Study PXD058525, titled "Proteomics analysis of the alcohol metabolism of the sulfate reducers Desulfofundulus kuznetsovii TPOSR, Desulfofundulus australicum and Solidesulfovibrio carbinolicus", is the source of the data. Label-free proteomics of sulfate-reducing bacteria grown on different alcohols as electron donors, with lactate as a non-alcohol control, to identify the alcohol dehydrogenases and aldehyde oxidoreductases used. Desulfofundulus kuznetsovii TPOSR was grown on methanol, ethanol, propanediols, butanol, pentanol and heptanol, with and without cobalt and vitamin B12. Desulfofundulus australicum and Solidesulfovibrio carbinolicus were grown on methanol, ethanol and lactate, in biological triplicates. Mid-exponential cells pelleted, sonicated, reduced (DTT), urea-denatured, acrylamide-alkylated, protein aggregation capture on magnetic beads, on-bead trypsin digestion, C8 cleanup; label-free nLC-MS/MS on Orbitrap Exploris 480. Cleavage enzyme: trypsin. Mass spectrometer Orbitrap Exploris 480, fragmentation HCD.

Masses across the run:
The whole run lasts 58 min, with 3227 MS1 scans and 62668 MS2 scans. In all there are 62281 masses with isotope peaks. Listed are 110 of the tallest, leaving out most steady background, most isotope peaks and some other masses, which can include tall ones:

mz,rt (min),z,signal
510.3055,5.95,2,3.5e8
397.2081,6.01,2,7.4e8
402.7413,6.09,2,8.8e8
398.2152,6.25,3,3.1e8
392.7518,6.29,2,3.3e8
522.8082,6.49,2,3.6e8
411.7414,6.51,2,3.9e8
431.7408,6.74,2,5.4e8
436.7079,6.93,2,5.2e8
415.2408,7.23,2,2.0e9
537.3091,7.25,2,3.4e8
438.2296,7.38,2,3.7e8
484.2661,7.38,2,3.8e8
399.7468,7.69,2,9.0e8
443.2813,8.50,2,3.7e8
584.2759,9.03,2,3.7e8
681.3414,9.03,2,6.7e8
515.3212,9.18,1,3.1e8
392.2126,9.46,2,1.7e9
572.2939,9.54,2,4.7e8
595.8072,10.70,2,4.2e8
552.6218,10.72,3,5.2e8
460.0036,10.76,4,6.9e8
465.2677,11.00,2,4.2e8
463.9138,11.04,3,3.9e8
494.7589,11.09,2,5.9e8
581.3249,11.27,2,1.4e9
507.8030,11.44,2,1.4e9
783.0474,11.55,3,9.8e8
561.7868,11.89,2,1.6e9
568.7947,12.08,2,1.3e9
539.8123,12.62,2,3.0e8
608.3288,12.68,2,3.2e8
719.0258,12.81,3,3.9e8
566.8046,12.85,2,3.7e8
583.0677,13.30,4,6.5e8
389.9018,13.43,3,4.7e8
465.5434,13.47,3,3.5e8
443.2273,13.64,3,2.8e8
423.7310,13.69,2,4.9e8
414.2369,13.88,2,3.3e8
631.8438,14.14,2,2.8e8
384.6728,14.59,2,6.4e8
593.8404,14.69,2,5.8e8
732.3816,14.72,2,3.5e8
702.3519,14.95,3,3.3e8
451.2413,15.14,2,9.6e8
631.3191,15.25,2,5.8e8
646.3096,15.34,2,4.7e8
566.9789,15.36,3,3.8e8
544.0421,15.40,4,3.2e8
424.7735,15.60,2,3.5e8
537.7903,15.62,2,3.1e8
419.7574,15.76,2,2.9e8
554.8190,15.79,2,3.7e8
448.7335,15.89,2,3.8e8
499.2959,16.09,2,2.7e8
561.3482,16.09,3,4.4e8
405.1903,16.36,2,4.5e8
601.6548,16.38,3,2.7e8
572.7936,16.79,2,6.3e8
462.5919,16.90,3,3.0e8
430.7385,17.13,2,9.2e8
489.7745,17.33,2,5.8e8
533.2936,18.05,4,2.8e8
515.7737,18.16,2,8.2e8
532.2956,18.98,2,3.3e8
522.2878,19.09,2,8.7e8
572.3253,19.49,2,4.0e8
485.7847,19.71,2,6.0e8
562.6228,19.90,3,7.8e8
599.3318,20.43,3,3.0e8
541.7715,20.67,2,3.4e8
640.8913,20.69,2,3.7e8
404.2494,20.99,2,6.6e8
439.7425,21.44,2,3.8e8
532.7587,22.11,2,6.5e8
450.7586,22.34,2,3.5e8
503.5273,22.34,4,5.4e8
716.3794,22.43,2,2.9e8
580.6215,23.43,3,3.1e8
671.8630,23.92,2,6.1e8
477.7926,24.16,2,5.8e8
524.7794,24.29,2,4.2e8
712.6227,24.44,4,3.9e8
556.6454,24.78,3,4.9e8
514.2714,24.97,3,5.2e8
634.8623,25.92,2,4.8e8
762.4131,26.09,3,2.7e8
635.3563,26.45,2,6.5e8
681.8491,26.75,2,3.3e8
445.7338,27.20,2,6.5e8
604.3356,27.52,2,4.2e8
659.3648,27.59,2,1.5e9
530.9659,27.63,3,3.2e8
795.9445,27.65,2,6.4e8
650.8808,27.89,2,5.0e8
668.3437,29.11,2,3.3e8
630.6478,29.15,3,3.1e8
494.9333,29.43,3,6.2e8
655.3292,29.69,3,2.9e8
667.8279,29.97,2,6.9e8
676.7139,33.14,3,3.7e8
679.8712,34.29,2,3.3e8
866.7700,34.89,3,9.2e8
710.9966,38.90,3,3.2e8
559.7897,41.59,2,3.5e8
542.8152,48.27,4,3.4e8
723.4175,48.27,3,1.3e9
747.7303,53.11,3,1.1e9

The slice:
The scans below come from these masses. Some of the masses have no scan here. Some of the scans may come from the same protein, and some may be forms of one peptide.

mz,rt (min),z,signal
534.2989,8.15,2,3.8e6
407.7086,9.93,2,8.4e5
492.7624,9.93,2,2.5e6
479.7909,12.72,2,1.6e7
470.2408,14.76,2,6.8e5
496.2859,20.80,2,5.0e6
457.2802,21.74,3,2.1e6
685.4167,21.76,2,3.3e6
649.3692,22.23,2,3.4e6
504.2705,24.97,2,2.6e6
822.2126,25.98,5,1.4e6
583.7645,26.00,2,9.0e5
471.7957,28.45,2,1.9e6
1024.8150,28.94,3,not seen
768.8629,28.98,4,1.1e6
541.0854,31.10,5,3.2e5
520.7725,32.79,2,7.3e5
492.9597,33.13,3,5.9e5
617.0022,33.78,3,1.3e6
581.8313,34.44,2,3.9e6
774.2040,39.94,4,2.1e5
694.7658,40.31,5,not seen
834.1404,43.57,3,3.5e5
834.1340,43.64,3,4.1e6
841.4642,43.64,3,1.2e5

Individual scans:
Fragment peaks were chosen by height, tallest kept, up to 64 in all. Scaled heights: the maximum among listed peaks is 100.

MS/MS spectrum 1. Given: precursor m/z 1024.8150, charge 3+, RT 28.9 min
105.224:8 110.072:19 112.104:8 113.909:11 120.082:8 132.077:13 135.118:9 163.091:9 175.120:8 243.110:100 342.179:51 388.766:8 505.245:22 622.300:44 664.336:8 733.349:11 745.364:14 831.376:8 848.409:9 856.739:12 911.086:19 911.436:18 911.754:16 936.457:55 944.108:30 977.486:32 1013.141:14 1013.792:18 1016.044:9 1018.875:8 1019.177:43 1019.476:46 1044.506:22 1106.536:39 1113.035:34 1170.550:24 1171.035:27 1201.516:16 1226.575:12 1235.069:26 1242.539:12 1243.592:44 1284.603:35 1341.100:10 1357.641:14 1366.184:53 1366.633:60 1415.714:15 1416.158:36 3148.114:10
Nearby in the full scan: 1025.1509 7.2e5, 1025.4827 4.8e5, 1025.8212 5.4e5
Possible identities:
1. NQVYVEDHSEPLGDFVHENQAAEAFAR: confident, 99%
From: Trehalose-binding protein (C3Y92_16365, A0A4P6I443, Solidesulfovibrio carbinolicus)
Marked peaks:
- 110.072: imm H
- 120.082: imm F
- 175.120: y1
- 243.110: b2
- 342.179: b3
- 505.245: b4
- 622.300: y11 2+
- 664.336: y6
- 733.349: b6
- 745.364: y13 2+
- 831.376: y15 2+
- 911.086: y24 3+
- 936.457: y17 2+
- 944.108: y25 3+
- 977.486: y9
- 1044.506: y19 2+
- 1106.536: y10
- 1113.035: y20 2+
- 1170.550: y21 2+
- 1201.516: b10
- 1226.575: y11-NH3
- 1235.069: y22 2+
- 1243.592: y11
- 1284.603: y23 2+
- 1357.641: y24-NH3 2+

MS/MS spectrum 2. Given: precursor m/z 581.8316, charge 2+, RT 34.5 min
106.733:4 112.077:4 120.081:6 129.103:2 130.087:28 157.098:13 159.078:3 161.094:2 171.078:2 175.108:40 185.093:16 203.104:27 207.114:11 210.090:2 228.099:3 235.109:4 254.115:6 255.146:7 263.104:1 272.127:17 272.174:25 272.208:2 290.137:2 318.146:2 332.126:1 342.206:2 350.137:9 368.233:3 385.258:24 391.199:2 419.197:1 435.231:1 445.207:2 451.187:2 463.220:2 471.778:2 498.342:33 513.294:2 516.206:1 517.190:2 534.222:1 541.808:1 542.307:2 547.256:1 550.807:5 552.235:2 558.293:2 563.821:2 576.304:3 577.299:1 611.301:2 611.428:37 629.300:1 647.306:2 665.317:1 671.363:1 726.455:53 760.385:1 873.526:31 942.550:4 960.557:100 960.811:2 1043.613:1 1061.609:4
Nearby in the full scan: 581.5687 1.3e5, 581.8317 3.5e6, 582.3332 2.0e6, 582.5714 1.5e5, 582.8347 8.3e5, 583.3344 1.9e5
Possible identities:
1. TTSFDLLLPR: confident, 99%
From: Trehalose-binding protein (C3Y92_16365, A0A4P6I443, Solidesulfovibrio carbinolicus)
Marked peaks:
- 120.081: imm F
- 175.108: a2
- 185.093: b2-H2O
- 203.104: b2
- 207.114: SF-CO internal
- 235.109: SF internal
- 255.146: y2-NH3
- 263.104: FD internal
- 272.127: b3-H2O
- 272.174: y2
- 290.137: b3
- 332.126: SFD-H2O internal
- 342.206: DLL internal
- 350.137: SFD internal
- 368.233: y3-NH3
- 385.258: y3
- 419.197: b4-H2O
- 451.187: TSFD internal
- 463.220: SFDL internal
- 471.778: y8-H2O 2+
- 498.342: y4
- 534.222: b5-H2O
- 552.235: b5
- 611.428: y5
- 647.306: b6-H2O
- 665.317: b6
- 726.455: y6
- 873.526: y7
- 942.550: y8-H2O
- 960.557: y8
- 1061.609: y9

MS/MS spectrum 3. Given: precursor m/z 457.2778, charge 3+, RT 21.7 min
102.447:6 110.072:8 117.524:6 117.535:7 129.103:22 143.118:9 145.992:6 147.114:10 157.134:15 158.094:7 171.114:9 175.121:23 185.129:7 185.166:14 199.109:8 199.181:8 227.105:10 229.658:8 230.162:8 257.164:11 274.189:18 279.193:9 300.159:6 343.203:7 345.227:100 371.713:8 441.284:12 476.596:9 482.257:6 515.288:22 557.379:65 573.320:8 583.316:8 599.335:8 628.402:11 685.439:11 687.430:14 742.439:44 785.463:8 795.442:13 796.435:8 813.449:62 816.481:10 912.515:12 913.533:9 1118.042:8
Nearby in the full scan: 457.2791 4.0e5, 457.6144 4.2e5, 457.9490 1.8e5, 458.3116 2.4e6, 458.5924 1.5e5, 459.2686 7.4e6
Possible identities:
1. SKVEALGGAVIAVR: fairly confident, 95%
From: Trehalose-binding protein (C3Y92_16365, A0A4P6I443, Solidesulfovibrio carbinolicus)
Marked peaks:
- 143.118: LG-CO internal
- 157.134: AL-CO internal
- 158.094: y1-NH3
- 171.114: LG internal
- 175.121: y1
- 185.129: AL internal
- 199.109: b2-NH3
- 229.658: y4 2+
- 257.164: y2-NH3
- 274.189: y2
- 279.193: y5 2+
- 300.159: VEA internal
- 343.203: b7 2+
- 345.227: y3
- 371.713: b8 2+
- 441.284: y4-NH3
- 515.288: b5
- 557.379: y5
- 628.402: y6
- 685.439: y7
- 795.442: b9-H2O
- 796.435: b9-NH3
- 813.449: b9
- 912.515: b10

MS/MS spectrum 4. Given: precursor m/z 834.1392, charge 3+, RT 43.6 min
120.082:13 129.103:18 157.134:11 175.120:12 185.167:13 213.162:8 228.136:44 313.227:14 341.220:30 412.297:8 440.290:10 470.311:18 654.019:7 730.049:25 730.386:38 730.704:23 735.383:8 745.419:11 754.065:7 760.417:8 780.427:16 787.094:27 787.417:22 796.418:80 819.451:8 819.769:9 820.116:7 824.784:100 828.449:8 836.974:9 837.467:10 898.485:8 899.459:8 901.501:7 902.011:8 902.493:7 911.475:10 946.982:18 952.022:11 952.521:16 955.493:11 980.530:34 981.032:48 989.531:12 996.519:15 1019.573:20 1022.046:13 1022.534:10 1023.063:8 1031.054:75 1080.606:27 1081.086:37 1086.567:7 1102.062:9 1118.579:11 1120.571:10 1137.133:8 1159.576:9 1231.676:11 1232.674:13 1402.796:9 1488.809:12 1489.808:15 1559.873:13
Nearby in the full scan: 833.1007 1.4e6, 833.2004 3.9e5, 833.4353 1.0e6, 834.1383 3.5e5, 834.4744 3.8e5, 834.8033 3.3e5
Possible identities:
1. AGVLVTGTEIASGIIEDKFEPVVR: fairly confident, 90%
From: Trehalose-binding protein (C3Y92_16365, A0A4P6I443, Solidesulfovibrio carbinolicus)
Marked peaks:
- 120.082: imm F
- 175.120: y1
- 228.136: b3
- 313.227: a4
- 341.220: b4
- 412.297: a5
- 440.290: b5
- 470.311: y4
- 780.427: y14 2+
- 828.449: b9
- 836.974: y15 2+
- 901.501: y16 2+
- 952.022: y17 2+
- 952.521: y17 2+ 13C
- 980.530: y18 2+
- 981.032: y18 2+ 13C
- 1022.046: y19-H2O 2+
- 1022.534: y19-NH3 2+
- 1031.054: y19 2+
- 1118.579: y9
- 1137.133: y21 2+
- 1231.676: y10
- 1232.674: y10 13C
- 1488.809: y13
- 1489.808: y13 13C
- 1559.873: y14

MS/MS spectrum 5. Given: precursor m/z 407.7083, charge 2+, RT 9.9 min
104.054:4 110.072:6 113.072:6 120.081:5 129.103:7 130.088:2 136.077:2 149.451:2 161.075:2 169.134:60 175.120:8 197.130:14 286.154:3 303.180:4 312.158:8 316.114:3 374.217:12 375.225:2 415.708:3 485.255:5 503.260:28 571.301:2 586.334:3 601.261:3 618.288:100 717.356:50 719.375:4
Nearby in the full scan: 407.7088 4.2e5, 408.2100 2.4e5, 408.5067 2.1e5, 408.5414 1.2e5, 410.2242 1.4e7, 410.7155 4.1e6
Possible identities:
1. PVDEAAGR: confident, 99%
From: Trehalose-binding protein (C3Y92_16365, A0A4P6I443, Solidesulfovibrio carbinolicus)
Marked peaks:
- 169.134: a2
- 175.120: y1
- 197.130: b2
- 286.154: y3-NH3
- 303.180: y3
- 312.158: b3
- 316.114: DEA internal
- 374.217: y4
- 485.255: y5-H2O
- 503.260: y5
- 601.261: y6-NH3
- 618.288: y6
- 717.356: y7

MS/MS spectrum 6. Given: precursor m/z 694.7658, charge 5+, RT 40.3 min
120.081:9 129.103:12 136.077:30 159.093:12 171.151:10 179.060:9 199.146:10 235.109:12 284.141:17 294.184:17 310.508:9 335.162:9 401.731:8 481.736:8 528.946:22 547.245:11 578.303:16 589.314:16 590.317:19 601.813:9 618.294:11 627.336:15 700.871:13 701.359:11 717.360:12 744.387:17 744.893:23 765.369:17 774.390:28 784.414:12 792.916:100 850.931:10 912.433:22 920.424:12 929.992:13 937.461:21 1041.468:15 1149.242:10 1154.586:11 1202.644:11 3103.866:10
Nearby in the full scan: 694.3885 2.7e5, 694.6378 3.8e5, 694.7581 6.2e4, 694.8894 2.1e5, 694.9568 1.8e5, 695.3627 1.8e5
Possible identities: no reliable match

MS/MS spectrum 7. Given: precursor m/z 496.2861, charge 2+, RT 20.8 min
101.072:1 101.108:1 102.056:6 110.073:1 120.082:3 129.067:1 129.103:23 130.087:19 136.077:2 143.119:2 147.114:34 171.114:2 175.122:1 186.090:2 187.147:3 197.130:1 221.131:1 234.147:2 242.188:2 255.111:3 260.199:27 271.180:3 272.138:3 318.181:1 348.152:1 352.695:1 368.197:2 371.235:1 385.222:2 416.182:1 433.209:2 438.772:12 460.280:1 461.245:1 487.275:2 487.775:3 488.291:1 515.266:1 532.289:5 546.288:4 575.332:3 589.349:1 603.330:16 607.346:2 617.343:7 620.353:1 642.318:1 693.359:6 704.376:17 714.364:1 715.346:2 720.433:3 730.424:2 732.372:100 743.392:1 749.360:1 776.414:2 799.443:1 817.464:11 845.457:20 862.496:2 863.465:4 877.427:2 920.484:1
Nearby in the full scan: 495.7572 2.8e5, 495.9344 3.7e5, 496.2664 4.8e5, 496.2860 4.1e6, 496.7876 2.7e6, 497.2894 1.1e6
Possible identities:
1. DRLFAEIK: confident, 99%
From: Trehalose-binding protein (C3Y92_16365, A0A4P6I443, Solidesulfovibrio carbinolicus)
Marked peaks:
- 101.108: imm K
- 102.056: imm E
- 120.082: imm F
- 129.103: y1-H2O
- 130.087: y1-NH3
- 147.114: y1
- 242.188: y2-H2O
- 255.111: b2-NH3
- 260.199: y2
- 272.138: b2
- 368.197: b3-NH3
- 371.235: y3-H2O
- 385.222: b3
- 438.772: y7 2+
- 460.280: y4
- 461.245: LFAE internal
- 487.275: precursor-H2O 2+
- 487.775: precursor-NH3 2+
- 515.266: b4-NH3
- 532.289: b4
- 575.332: a5
- 603.330: b5
- 607.346: y5
- 704.376: a6
- 714.364: b6-H2O
- 715.346: b6-NH3
- 720.433: y6
- 732.372: b6
- 817.464: a7
- 845.457: b7

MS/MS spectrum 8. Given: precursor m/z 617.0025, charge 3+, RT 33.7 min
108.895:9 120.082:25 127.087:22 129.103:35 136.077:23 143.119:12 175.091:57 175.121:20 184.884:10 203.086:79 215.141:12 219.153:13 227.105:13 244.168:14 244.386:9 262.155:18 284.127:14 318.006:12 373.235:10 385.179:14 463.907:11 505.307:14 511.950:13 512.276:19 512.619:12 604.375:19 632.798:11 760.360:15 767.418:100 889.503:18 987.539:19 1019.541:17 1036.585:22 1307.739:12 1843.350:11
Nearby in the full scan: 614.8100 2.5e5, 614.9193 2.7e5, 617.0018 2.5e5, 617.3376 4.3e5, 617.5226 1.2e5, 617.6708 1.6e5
Possible identities:
1. AMLPEGTLFDAVVETKK: fairly confident, 90%
From: Trehalose-binding protein (C3Y92_16365, A0A4P6I443, Solidesulfovibrio carbinolicus)
Marked peaks:
- 120.082: imm F
- 129.103: y1-H2O
- 175.091: a2
- 203.086: b2
- 215.141: TL internal
- 227.105: PE internal
- 284.127: PEG internal
- 385.179: PEGT internal
- 505.307: y4
- 511.950: y14 3+
- 604.375: y5
- 767.418: y14 2+
- 889.503: y8
- 1019.541: y9-NH3
- 1036.585: y9
- 1307.739: y12

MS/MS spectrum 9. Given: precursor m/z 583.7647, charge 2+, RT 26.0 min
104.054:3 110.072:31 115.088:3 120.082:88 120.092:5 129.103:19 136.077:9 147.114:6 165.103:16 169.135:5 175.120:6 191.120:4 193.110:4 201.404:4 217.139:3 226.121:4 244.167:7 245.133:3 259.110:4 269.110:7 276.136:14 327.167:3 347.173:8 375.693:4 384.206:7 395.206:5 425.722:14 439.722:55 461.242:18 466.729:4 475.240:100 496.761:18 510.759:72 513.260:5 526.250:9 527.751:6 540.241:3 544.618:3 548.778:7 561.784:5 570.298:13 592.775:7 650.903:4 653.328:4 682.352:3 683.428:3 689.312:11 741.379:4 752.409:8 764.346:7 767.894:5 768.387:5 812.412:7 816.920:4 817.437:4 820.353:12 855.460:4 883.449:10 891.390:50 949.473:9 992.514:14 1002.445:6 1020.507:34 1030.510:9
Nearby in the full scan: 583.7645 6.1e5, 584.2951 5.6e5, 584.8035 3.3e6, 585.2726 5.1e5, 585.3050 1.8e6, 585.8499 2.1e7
Possible identities:
1. FQAMYMGYR: confident, 99%
From: Acylneuraminate cytidylyltransferase (C3Y92_03640, A0A4P6HGZ9, Solidesulfovibrio carbinolicus)
Marked peaks:
- 104.054: imm M
- 120.082: imm F
- 136.077: imm Y
- 175.120: y1
- 259.110: b2-NH3
- 276.136: b2
- 347.173: b3
- 395.206: y3
- 526.250: y4
- 689.312: y5
- 820.353: y6
- 891.390: y7

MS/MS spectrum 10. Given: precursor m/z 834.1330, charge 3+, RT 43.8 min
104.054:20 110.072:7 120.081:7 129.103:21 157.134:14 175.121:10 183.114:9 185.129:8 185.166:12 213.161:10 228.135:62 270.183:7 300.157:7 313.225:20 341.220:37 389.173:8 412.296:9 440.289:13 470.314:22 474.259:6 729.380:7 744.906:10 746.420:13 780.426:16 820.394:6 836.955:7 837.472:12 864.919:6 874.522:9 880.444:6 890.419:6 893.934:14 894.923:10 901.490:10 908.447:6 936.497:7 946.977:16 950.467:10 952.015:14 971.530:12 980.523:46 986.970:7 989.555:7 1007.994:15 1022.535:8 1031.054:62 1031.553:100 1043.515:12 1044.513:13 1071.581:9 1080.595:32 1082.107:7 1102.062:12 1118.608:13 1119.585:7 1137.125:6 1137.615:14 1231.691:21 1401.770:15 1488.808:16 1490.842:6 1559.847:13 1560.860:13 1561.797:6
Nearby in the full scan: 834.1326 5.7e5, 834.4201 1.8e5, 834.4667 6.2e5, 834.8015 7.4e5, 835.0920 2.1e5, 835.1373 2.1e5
Same precursor as scan 4 and at about the same time. The peaks in common include scan 4's y14, y14 2+, y15 2+, y16 2+, y17 2+, y18 2+, y19 2+ and y21 2+.
Possible identities:
1. AGVLVTGTEIASGIIEDKFEPVVR: confident, 99%
From: Trehalose-binding protein (C3Y92_16365, A0A4P6I443, Solidesulfovibrio carbinolicus)
Marked peaks:
- 120.081: imm F
- 157.134: IA-CO internal
- 175.121: y1
- 185.129: IA internal
- 185.166: VL-CO internal
- 213.161: VL internal
- 228.135: b3
- 270.183: GVL internal
- 313.225: a4
- 341.220: b4
- 412.296: a5
- 440.289: b5
- 470.314: y4
- 744.906: y13 2+
- 746.420: y6
- 780.426: y14 2+
- 836.955: y15 2+
- 874.522: y7
- 901.490: y16 2+
- 952.015: y17 2+
- 971.530: y8-H2O
- 980.523: y18 2+
- 989.555: y8
- 1022.535: y19-NH3 2+
- 1031.054: y19 2+
- 1031.553: y19 2+ 13C
- 1071.581: y20-H2O 2+
- 1080.595: y20 2+
- 1137.125: y21 2+
- 1231.691: y10
- 1401.770: y12
- 1488.808: y13
- 1559.847: y14
- 1560.860: y14 13C

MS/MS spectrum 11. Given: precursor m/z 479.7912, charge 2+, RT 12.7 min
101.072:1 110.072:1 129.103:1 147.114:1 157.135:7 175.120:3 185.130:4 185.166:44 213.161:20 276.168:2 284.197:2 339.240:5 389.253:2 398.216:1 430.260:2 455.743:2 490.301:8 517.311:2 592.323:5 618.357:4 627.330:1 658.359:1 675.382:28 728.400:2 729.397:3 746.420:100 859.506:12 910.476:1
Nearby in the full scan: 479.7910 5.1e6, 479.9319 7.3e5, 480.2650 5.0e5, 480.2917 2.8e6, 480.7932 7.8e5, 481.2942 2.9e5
Possible identities:
1. VLAGQTLTR: confident, 99%
From: Trehalose-binding protein (C3Y92_16365, A0A4P6I443, Solidesulfovibrio carbinolicus)
Marked peaks:
- 101.072: imm Q
- 157.135: LA-CO internal
- 175.120: y1
- 185.130: LA internal
- 185.166: a2
- 213.161: b2
- 276.168: y2
- 284.197: b3
- 389.253: y3
- 430.260: y8 2+
- 490.301: y4
- 618.357: y5
- 658.359: y6-NH3
- 675.382: y6
- 729.397: y7-NH3
- 746.420: y7
- 859.506: y8

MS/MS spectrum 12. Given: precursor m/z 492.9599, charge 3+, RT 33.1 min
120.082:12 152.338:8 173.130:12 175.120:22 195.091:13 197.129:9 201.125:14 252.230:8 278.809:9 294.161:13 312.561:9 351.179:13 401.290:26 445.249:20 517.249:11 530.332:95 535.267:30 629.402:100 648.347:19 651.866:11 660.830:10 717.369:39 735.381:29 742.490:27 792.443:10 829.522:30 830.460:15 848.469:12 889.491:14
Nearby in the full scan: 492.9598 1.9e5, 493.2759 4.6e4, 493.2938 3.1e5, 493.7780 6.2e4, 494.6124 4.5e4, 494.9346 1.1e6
Possible identities:
1. GHVGPSLSLVEILR: confident, 99%
From: Transketolase (C3Y92_20405, A0A4P6HRY5, Solidesulfovibrio carbinolicus)
Marked peaks:
- 173.130: SL-CO internal
- 175.120: y1
- 195.091: b2
- 201.125: SL internal
- 294.161: b3
- 351.179: b4
- 401.290: y3
- 517.249: b6-H2O
- 530.332: y4
- 535.267: b6
- 629.402: y5
- 648.347: b7
- 651.866: b13 2+
- 717.369: b8-H2O
- 735.381: b8
- 742.490: y6
- 829.522: y7
- 830.460: b9-H2O
- 848.469: b9

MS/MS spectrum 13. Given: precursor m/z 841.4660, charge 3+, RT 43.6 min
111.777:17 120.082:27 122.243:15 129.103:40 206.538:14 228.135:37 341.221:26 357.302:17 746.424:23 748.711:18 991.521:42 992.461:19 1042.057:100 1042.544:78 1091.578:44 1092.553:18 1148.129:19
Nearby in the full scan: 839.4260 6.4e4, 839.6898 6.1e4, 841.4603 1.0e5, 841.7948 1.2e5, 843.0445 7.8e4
Possible identities:
1. AGVLVTGTEIASGIIEDKFEPVVR + a sodium ion in place of a proton (+21.982 Da) (site open): tentative, 40%
2. other: tentative, 60%
From: Trehalose-binding protein (C3Y92_16365, A0A4P6I443, Solidesulfovibrio carbinolicus), if the peptide is right
Marked peaks:
- 120.082: imm F
- 228.135: b3
- 341.221: b4
- 746.424: y6
- 991.521: y18 2+
- 1042.057: y19 2+
- 1091.578: y20 2+
- 1148.129: y21 2+

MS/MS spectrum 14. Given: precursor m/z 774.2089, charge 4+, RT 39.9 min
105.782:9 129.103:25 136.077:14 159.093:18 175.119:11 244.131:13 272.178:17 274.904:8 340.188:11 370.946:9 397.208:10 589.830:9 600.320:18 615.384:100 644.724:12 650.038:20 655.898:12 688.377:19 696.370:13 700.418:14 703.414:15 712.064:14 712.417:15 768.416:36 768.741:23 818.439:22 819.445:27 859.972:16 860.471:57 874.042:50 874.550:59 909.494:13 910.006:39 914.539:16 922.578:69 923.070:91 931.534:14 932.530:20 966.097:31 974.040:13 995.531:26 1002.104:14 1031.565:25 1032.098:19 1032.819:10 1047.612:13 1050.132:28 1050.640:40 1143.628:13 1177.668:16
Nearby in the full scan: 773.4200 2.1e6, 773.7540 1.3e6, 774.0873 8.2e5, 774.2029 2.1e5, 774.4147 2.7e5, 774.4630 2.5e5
Possible identities:
1. WLGPELLADPASPPLLLQKPRPPLFTAR: fairly confident, 90%
From: Acylneuraminate cytidylyltransferase (C3Y92_03640, A0A4P6HGZ9, Solidesulfovibrio carbinolicus)
Marked peaks:
- 159.093: imm W
- 175.119: y1
- 272.178: a2
- 340.188: PEL internal
- 397.208: LGPE internal
- 615.384: y16 3+
- 655.898: y11 2+
- 696.370: b6
- 700.418: y19 3+
- 703.414: y12-H2O 2+
- 712.417: y12 2+
- 874.042: y15 2+
- 874.550: y15 2+ 13C
- 922.578: y16 2+
- 966.097: y17 2+
- 995.531: b9
- 1050.132: y19 2+
- 1050.640: y19 2+ 13C

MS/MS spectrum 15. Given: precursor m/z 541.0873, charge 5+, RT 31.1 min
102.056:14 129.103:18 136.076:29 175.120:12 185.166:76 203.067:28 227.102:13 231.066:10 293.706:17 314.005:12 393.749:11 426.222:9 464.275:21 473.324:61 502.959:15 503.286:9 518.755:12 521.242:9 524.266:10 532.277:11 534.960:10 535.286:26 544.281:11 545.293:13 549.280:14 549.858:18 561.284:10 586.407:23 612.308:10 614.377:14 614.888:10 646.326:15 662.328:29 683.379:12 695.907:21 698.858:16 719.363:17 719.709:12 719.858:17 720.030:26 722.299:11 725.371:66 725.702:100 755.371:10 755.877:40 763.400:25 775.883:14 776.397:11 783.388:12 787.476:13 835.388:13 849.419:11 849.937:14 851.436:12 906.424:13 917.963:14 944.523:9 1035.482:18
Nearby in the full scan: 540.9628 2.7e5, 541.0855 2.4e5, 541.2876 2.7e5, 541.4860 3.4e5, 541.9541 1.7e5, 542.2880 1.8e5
Possible identities:
1. LVSDLPELHFLNPEAKDHTWSPR: fairly confident, 90%
From: Acylneuraminate cytidylyltransferase (C3Y92_03640, A0A4P6HGZ9, Solidesulfovibrio carbinolicus)
Marked peaks:
- 102.056: imm E
- 175.120: y1
- 185.166: a2
- 545.293: y4
- 549.280: y9 2+
- 612.308: y15 3+
- 646.326: y5
- 662.328: y11 2+
- 719.363: y12 2+
- 719.709: b19 3+
- 719.858: y12 2+ 13C
- 725.371: y18 3+
- 725.702: y18 3+ 13C
- 775.883: y13 2+
- 783.388: y6
- 849.419: y14 2+
- 917.963: y15 2+

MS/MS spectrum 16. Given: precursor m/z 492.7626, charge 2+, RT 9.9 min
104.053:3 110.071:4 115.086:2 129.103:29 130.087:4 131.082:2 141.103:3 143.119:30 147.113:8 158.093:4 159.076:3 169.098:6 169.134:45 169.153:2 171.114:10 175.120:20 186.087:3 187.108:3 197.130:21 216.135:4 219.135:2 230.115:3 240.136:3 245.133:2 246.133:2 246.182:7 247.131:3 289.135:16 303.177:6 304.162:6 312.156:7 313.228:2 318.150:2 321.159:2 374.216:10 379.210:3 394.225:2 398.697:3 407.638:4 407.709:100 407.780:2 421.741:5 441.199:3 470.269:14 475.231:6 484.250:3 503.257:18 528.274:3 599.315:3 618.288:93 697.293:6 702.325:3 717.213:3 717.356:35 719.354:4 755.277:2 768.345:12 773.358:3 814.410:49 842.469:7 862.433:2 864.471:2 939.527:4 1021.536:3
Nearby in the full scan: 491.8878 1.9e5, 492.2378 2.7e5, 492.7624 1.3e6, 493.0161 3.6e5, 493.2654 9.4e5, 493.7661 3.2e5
Against scan 5, the neutral mass is about 170.11 Da heavier. The two peak together, so the shorter may have broken off the longer in the ion source. Shared peaks include that scan's y1, y3, y4, y5, y6 and y7.
Possible identities:
1. AVPVDEAAGR: confident, 99%
From: Trehalose-binding protein (C3Y92_16365, A0A4P6I443, Solidesulfovibrio carbinolicus)
Marked peaks:
- 143.119: a2
- 158.093: y1-NH3
- 169.134: VP-CO internal
- 171.114: b2
- 175.120: y1
- 197.130: VP internal
- 303.177: y3
- 312.156: PVD internal
- 374.216: y4
- 407.709: y8 2+
- 441.199: PVDE internal
- 484.250: precursor-NH3 2+
- 503.257: y5
- 618.288: y6
- 717.356: y7
- 814.410: y8

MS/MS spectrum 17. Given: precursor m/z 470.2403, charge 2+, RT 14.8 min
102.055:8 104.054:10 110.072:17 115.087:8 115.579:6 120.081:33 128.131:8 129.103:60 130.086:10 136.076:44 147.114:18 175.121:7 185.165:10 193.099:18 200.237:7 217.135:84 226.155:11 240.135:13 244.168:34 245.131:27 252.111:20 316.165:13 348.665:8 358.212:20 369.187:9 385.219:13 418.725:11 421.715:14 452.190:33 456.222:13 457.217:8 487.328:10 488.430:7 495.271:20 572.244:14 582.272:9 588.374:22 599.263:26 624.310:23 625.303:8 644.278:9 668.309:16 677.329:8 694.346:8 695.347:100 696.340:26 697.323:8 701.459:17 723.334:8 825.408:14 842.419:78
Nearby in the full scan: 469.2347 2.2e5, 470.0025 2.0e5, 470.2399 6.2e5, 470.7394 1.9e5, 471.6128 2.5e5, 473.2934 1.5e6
Possible identities:
1. PFAEHNPK: confident, 99%
From: Transketolase (C3Y92_20405, A0A4P6HRY5, Solidesulfovibrio carbinolicus)
Marked peaks:
- 102.055: imm E
- 110.072: imm H
- 120.081: imm F
- 129.103: y1-H2O
- 130.086: y1-NH3
- 147.114: y1
- 217.135: a2
- 226.155: y2-H2O
- 244.168: y2
- 245.131: b2
- 252.111: HN internal
- 316.165: b3
- 348.665: b6 2+
- 358.212: y3
- 421.715: y7 2+
- 452.190: AEHN internal
- 495.271: y4
- 582.272: b5
- 624.310: y5
- 695.347: y6
- 825.408: y7-NH3
- 842.419: y7

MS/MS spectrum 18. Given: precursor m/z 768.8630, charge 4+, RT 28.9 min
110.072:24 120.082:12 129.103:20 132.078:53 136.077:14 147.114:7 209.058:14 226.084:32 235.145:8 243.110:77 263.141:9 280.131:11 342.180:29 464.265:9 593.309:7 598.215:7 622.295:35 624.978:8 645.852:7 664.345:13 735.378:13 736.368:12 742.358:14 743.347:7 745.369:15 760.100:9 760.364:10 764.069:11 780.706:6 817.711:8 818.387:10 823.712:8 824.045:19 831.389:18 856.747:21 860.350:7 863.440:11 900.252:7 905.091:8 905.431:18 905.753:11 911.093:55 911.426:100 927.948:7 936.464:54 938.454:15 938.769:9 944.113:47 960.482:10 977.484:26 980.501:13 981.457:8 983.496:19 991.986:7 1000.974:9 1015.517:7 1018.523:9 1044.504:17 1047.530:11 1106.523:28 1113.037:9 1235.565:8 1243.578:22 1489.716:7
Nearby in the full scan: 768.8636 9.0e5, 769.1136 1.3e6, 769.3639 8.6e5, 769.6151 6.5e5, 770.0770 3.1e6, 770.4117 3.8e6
The same neutral mass as scan 1, in a different charge state and at about the same time. The peaks in common include that scan's y11 2+, y13 2+, y15 2+, y17 2+, y19 2+, y20 2+, y24 3+ and y25 3+.
Possible identities:
1. NQVYVEDHSEPLGDFVHENQAAEAFAR: confident, 99%
From: Trehalose-binding protein (C3Y92_16365, A0A4P6I443, Solidesulfovibrio carbinolicus)
Marked peaks:
- 110.072: imm H
- 120.082: imm F
- 136.077: imm Y
- 226.084: b2-NH3
- 235.145: VY-CO internal
- 243.110: b2
- 263.141: VY internal
- 342.180: b3
- 464.265: y4
- 593.309: y5
- 622.295: y11 2+
- 664.345: y6
- 735.378: y7
- 736.368: y13-H2O 2+
- 742.358: y20 3+
- 745.369: y13 2+
- 780.706: y21 3+
- 823.712: y22 3+
- 824.045: y22 3+ 13C
- 831.389: y15 2+
- 856.747: y23 3+
- 863.440: y8
- 911.093: y24 3+
- 911.426: y24 3+ 13C
- 927.948: y17-NH3 2+
- 936.464: y17 2+
- 944.113: y25 3+
- 977.484: y9
- 991.986: y18-H2O 2+
- 1000.974: y18 2+
- 1044.504: y19 2+
- 1106.523: y10
- 1113.037: y20 2+
- 1243.578: y11
- 1489.716: y13

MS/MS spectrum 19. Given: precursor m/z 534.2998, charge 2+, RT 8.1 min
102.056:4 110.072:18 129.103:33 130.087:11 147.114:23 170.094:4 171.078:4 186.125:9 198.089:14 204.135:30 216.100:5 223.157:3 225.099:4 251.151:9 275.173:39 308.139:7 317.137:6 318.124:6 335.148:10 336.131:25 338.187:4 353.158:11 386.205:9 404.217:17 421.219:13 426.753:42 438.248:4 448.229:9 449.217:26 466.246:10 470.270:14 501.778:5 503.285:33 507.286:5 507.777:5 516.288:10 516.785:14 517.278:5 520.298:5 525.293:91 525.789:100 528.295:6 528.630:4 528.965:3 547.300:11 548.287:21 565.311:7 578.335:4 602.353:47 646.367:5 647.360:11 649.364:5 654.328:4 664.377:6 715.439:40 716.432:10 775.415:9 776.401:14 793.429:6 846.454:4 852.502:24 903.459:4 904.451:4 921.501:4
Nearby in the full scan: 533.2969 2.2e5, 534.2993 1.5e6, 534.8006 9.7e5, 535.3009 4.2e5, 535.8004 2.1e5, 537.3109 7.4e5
Possible identities:
1. QSHLVVEAGK: confident, 99%
From: Trehalose-binding protein (C3Y92_16365, A0A4P6I443, Solidesulfovibrio carbinolicus)
Marked peaks:
- 102.056: imm E
- 110.072: imm H
- 129.103: y1-H2O
- 130.087: y1-NH3
- 147.114: y1
- 186.125: y2-H2O
- 198.089: b2-H2O
- 204.135: y2
- 216.100: b2
- 223.157: HL-CO internal
- 225.099: SH internal
- 251.151: HL internal
- 275.173: y3
- 335.148: b3-H2O
- 336.131: b3-NH3
- 338.187: SHL internal
- 353.158: b3
- 386.205: y4-H2O
- 404.217: y4
- 426.753: y8 2+
- 438.248: a4
- 448.229: b4-H2O
- 449.217: b4-NH3
- 466.246: b4
- 470.270: y9 2+
- 503.285: y5
- 525.293: precursor-H2O 2+
- 525.789: precursor-NH3 2+
- 547.300: b5-H2O
- 548.287: b5-NH3
- 565.311: b5
- 602.353: y6
- 646.367: b6-H2O
- 647.360: b6-NH3
- 664.377: b6
- 715.439: y7
- 775.415: b7-H2O
- 776.401: b7-NH3
- 793.429: b7
- 846.454: b8-H2O
- 852.502: y8
- 904.451: b9-NH3

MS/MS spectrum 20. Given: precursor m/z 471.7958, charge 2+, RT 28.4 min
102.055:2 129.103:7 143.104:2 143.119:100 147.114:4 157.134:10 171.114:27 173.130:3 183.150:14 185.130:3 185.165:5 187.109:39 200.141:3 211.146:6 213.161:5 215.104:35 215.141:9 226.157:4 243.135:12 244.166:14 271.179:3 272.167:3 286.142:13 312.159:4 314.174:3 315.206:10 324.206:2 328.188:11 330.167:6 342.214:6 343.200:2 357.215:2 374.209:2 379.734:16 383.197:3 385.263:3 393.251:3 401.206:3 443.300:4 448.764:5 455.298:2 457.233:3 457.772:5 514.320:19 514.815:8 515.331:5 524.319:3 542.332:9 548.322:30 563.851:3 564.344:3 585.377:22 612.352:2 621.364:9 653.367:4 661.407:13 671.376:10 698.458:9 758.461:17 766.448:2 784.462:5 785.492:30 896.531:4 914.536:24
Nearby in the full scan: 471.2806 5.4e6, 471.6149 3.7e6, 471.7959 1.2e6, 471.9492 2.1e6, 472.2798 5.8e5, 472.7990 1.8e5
Possible identities:
1. AIPLYLPR: fairly confident, 90%
From: Trehalose-binding protein (C3Y92_16365, A0A4P6I443, Solidesulfovibrio carbinolicus)
Marked peaks:
- 157.134: a2
- 185.130: b2
- 379.734: y6 2+
- 548.322: y4
- 661.407: y5
- 758.461: y6
Probable co-eluting peptide: AVDVLESLAAKAPK [z=3] - y1 147.114, b2 171.114, y2 244.166, b3 286.142, y3 315.206, y4 443.300, y6 585.377, y7 698.458, y8 785.492, y9 914.536

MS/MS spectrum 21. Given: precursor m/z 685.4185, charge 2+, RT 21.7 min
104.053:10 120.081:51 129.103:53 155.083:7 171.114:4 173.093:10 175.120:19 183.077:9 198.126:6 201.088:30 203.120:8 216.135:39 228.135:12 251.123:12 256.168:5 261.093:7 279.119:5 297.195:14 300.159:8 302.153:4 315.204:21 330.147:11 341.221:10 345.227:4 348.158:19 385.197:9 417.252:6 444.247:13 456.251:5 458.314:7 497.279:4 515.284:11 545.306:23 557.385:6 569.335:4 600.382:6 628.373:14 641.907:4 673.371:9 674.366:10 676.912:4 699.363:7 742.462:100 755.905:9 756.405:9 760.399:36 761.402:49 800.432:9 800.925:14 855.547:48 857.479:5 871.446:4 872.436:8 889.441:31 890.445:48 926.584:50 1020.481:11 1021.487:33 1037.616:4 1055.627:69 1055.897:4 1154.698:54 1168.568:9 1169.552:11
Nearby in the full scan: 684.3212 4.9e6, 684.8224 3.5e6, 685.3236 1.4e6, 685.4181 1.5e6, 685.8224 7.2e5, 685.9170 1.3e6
Same neutral mass as scan 3, in a different charge state and at about the same time. Shared peaks include scan 3's b5, y1, y3 and y5.
Possible identities:
1. SKVEALGGAVIAVR: confident, 99%
From: Trehalose-binding protein (C3Y92_16365, A0A4P6I443, Solidesulfovibrio carbinolicus)
Marked peaks:
- 171.114: LG internal
- 175.120: y1
- 198.126: b2-H2O
- 216.135: b2
- 228.135: LGG internal
- 297.195: b3-H2O
- 300.159: VEA internal
- 315.204: b3
- 341.221: GAVI internal
- 345.227: y3
- 444.247: b4
- 458.314: y4
- 497.279: b5-H2O
- 515.284: b5
- 557.385: y5
- 569.335: y12-NH3 2+
- 628.373: b6
- 742.462: y8
- 855.547: y9
- 926.584: y10
- 1037.616: y11-H2O
- 1055.627: y11
- 1154.698: y12
Probable co-eluting peptide: EAFMESQGALER [z=2] - b2 201.088, b3 348.158, y5 545.306, y6 673.371, y7 760.399, y8 889.441, y9 1020.481

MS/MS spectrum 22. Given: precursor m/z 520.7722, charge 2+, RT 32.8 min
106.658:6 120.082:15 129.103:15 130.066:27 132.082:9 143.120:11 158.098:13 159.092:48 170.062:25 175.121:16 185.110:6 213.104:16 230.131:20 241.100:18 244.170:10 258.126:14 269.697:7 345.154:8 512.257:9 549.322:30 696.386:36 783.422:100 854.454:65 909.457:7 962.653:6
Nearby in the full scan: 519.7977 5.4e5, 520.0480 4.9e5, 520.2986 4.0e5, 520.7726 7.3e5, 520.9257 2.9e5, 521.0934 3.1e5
Possible identities:
1. WASFGFAVR: confident, 99%
From: Transketolase (C3Y92_20405, A0A4P6HRY5, Solidesulfovibrio carbinolicus)
Marked peaks:
- 120.082: imm F
- 159.092: imm W
- 175.121: y1
- 230.131: a2
- 258.126: b2
- 345.154: b3
- 512.257: precursor-NH3 2+
- 549.322: y5
- 696.386: y6
- 783.422: y7
- 854.454: y8

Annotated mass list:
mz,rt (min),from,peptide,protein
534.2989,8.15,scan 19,QSHLVVEAGK,Trehalose-binding protein (A0A4P6I443)
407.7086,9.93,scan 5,PVDEAAGR,Trehalose-binding protein (A0A4P6I443)
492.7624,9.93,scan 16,AVPVDEAAGR,Trehalose-binding protein (A0A4P6I443)
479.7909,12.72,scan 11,VLAGQTLTR,Trehalose-binding protein (A0A4P6I443)
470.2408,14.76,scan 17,PFAEHNPK,Transketolase (A0A4P6HRY5)
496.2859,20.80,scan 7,DRLFAEIK,Trehalose-binding protein (A0A4P6I443)
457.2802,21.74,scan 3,SKVEALGGAVIAVR,Trehalose-binding protein (A0A4P6I443)
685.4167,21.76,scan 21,SKVEALGGAVIAVR,Trehalose-binding protein (A0A4P6I443)
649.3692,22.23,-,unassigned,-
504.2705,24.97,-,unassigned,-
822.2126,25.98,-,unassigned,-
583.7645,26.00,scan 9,FQAMYMGYR,Acylneuraminate cytidylyltransferase (A0A4P6HGZ9)
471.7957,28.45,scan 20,AIPLYLPR,Trehalose-binding protein (A0A4P6I443)
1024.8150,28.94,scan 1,NQVYVEDHSEPLGDFVHENQAAEAFAR,Trehalose-binding protein (A0A4P6I443)
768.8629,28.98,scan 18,NQVYVEDHSEPLGDFVHENQAAEAFAR,Trehalose-binding protein (A0A4P6I443)
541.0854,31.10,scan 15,LVSDLPELHFLNPEAKDHTWSPR,Acylneuraminate cytidylyltransferase (A0A4P6HGZ9)
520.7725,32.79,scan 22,WASFGFAVR,Transketolase (A0A4P6HRY5)
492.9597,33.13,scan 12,GHVGPSLSLVEILR,Transketolase (A0A4P6HRY5)
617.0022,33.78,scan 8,AMLPEGTLFDAVVETKK,Trehalose-binding protein (A0A4P6I443)
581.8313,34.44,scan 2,TTSFDLLLPR,Trehalose-binding protein (A0A4P6I443)
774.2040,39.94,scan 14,WLGPELLADPASPPLLLQKPRPPLFTAR,Acylneuraminate cytidylyltransferase (A0A4P6HGZ9)
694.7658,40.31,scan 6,unassigned,-
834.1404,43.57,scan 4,AGVLVTGTEIASGIIEDKFEPVVR,Trehalose-binding protein (A0A4P6I443)
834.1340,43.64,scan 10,AGVLVTGTEIASGIIEDKFEPVVR,Trehalose-binding protein (A0A4P6I443)
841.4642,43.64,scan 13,AGVLVTGTEIASGIIEDKFEPVVR + a sodium ion in place of a proton (+21.982 Da) (site open) (only a guess),"Trehalose-binding protein (A0A4P6I443), if the peptide is right"

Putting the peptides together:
- Scans 1, 2, 3, 4, 5, 7, 8, 10, 11, 16, 18, 19, 20 and 21: 11 peptides of Trehalose-binding protein (C3Y92_16365, A0A4P6I443, Solidesulfovibrio carbinolicus). These scans cover residues 49-65, 136-143, 208-217, 256-282, 332-341, 348-355, 381-418 and 502-520 of its 547 residues. Scan 13 may belong here too.
- Scans 9, 14 and 15: 3 peptides of Acylneuraminate cytidylyltransferase (C3Y92_03640, A0A4P6HGZ9, Solidesulfovibrio carbinolicus). These scans cover residues 189-197 and 262-312 of its 389 residues.
- Scans 12, 17 and 22: 3 peptides of Transketolase (C3Y92_20405, A0A4P6HRY5, Solidesulfovibrio carbinolicus). These scans cover residues 105-118, 274-282 and 320-327 of its 351 residues.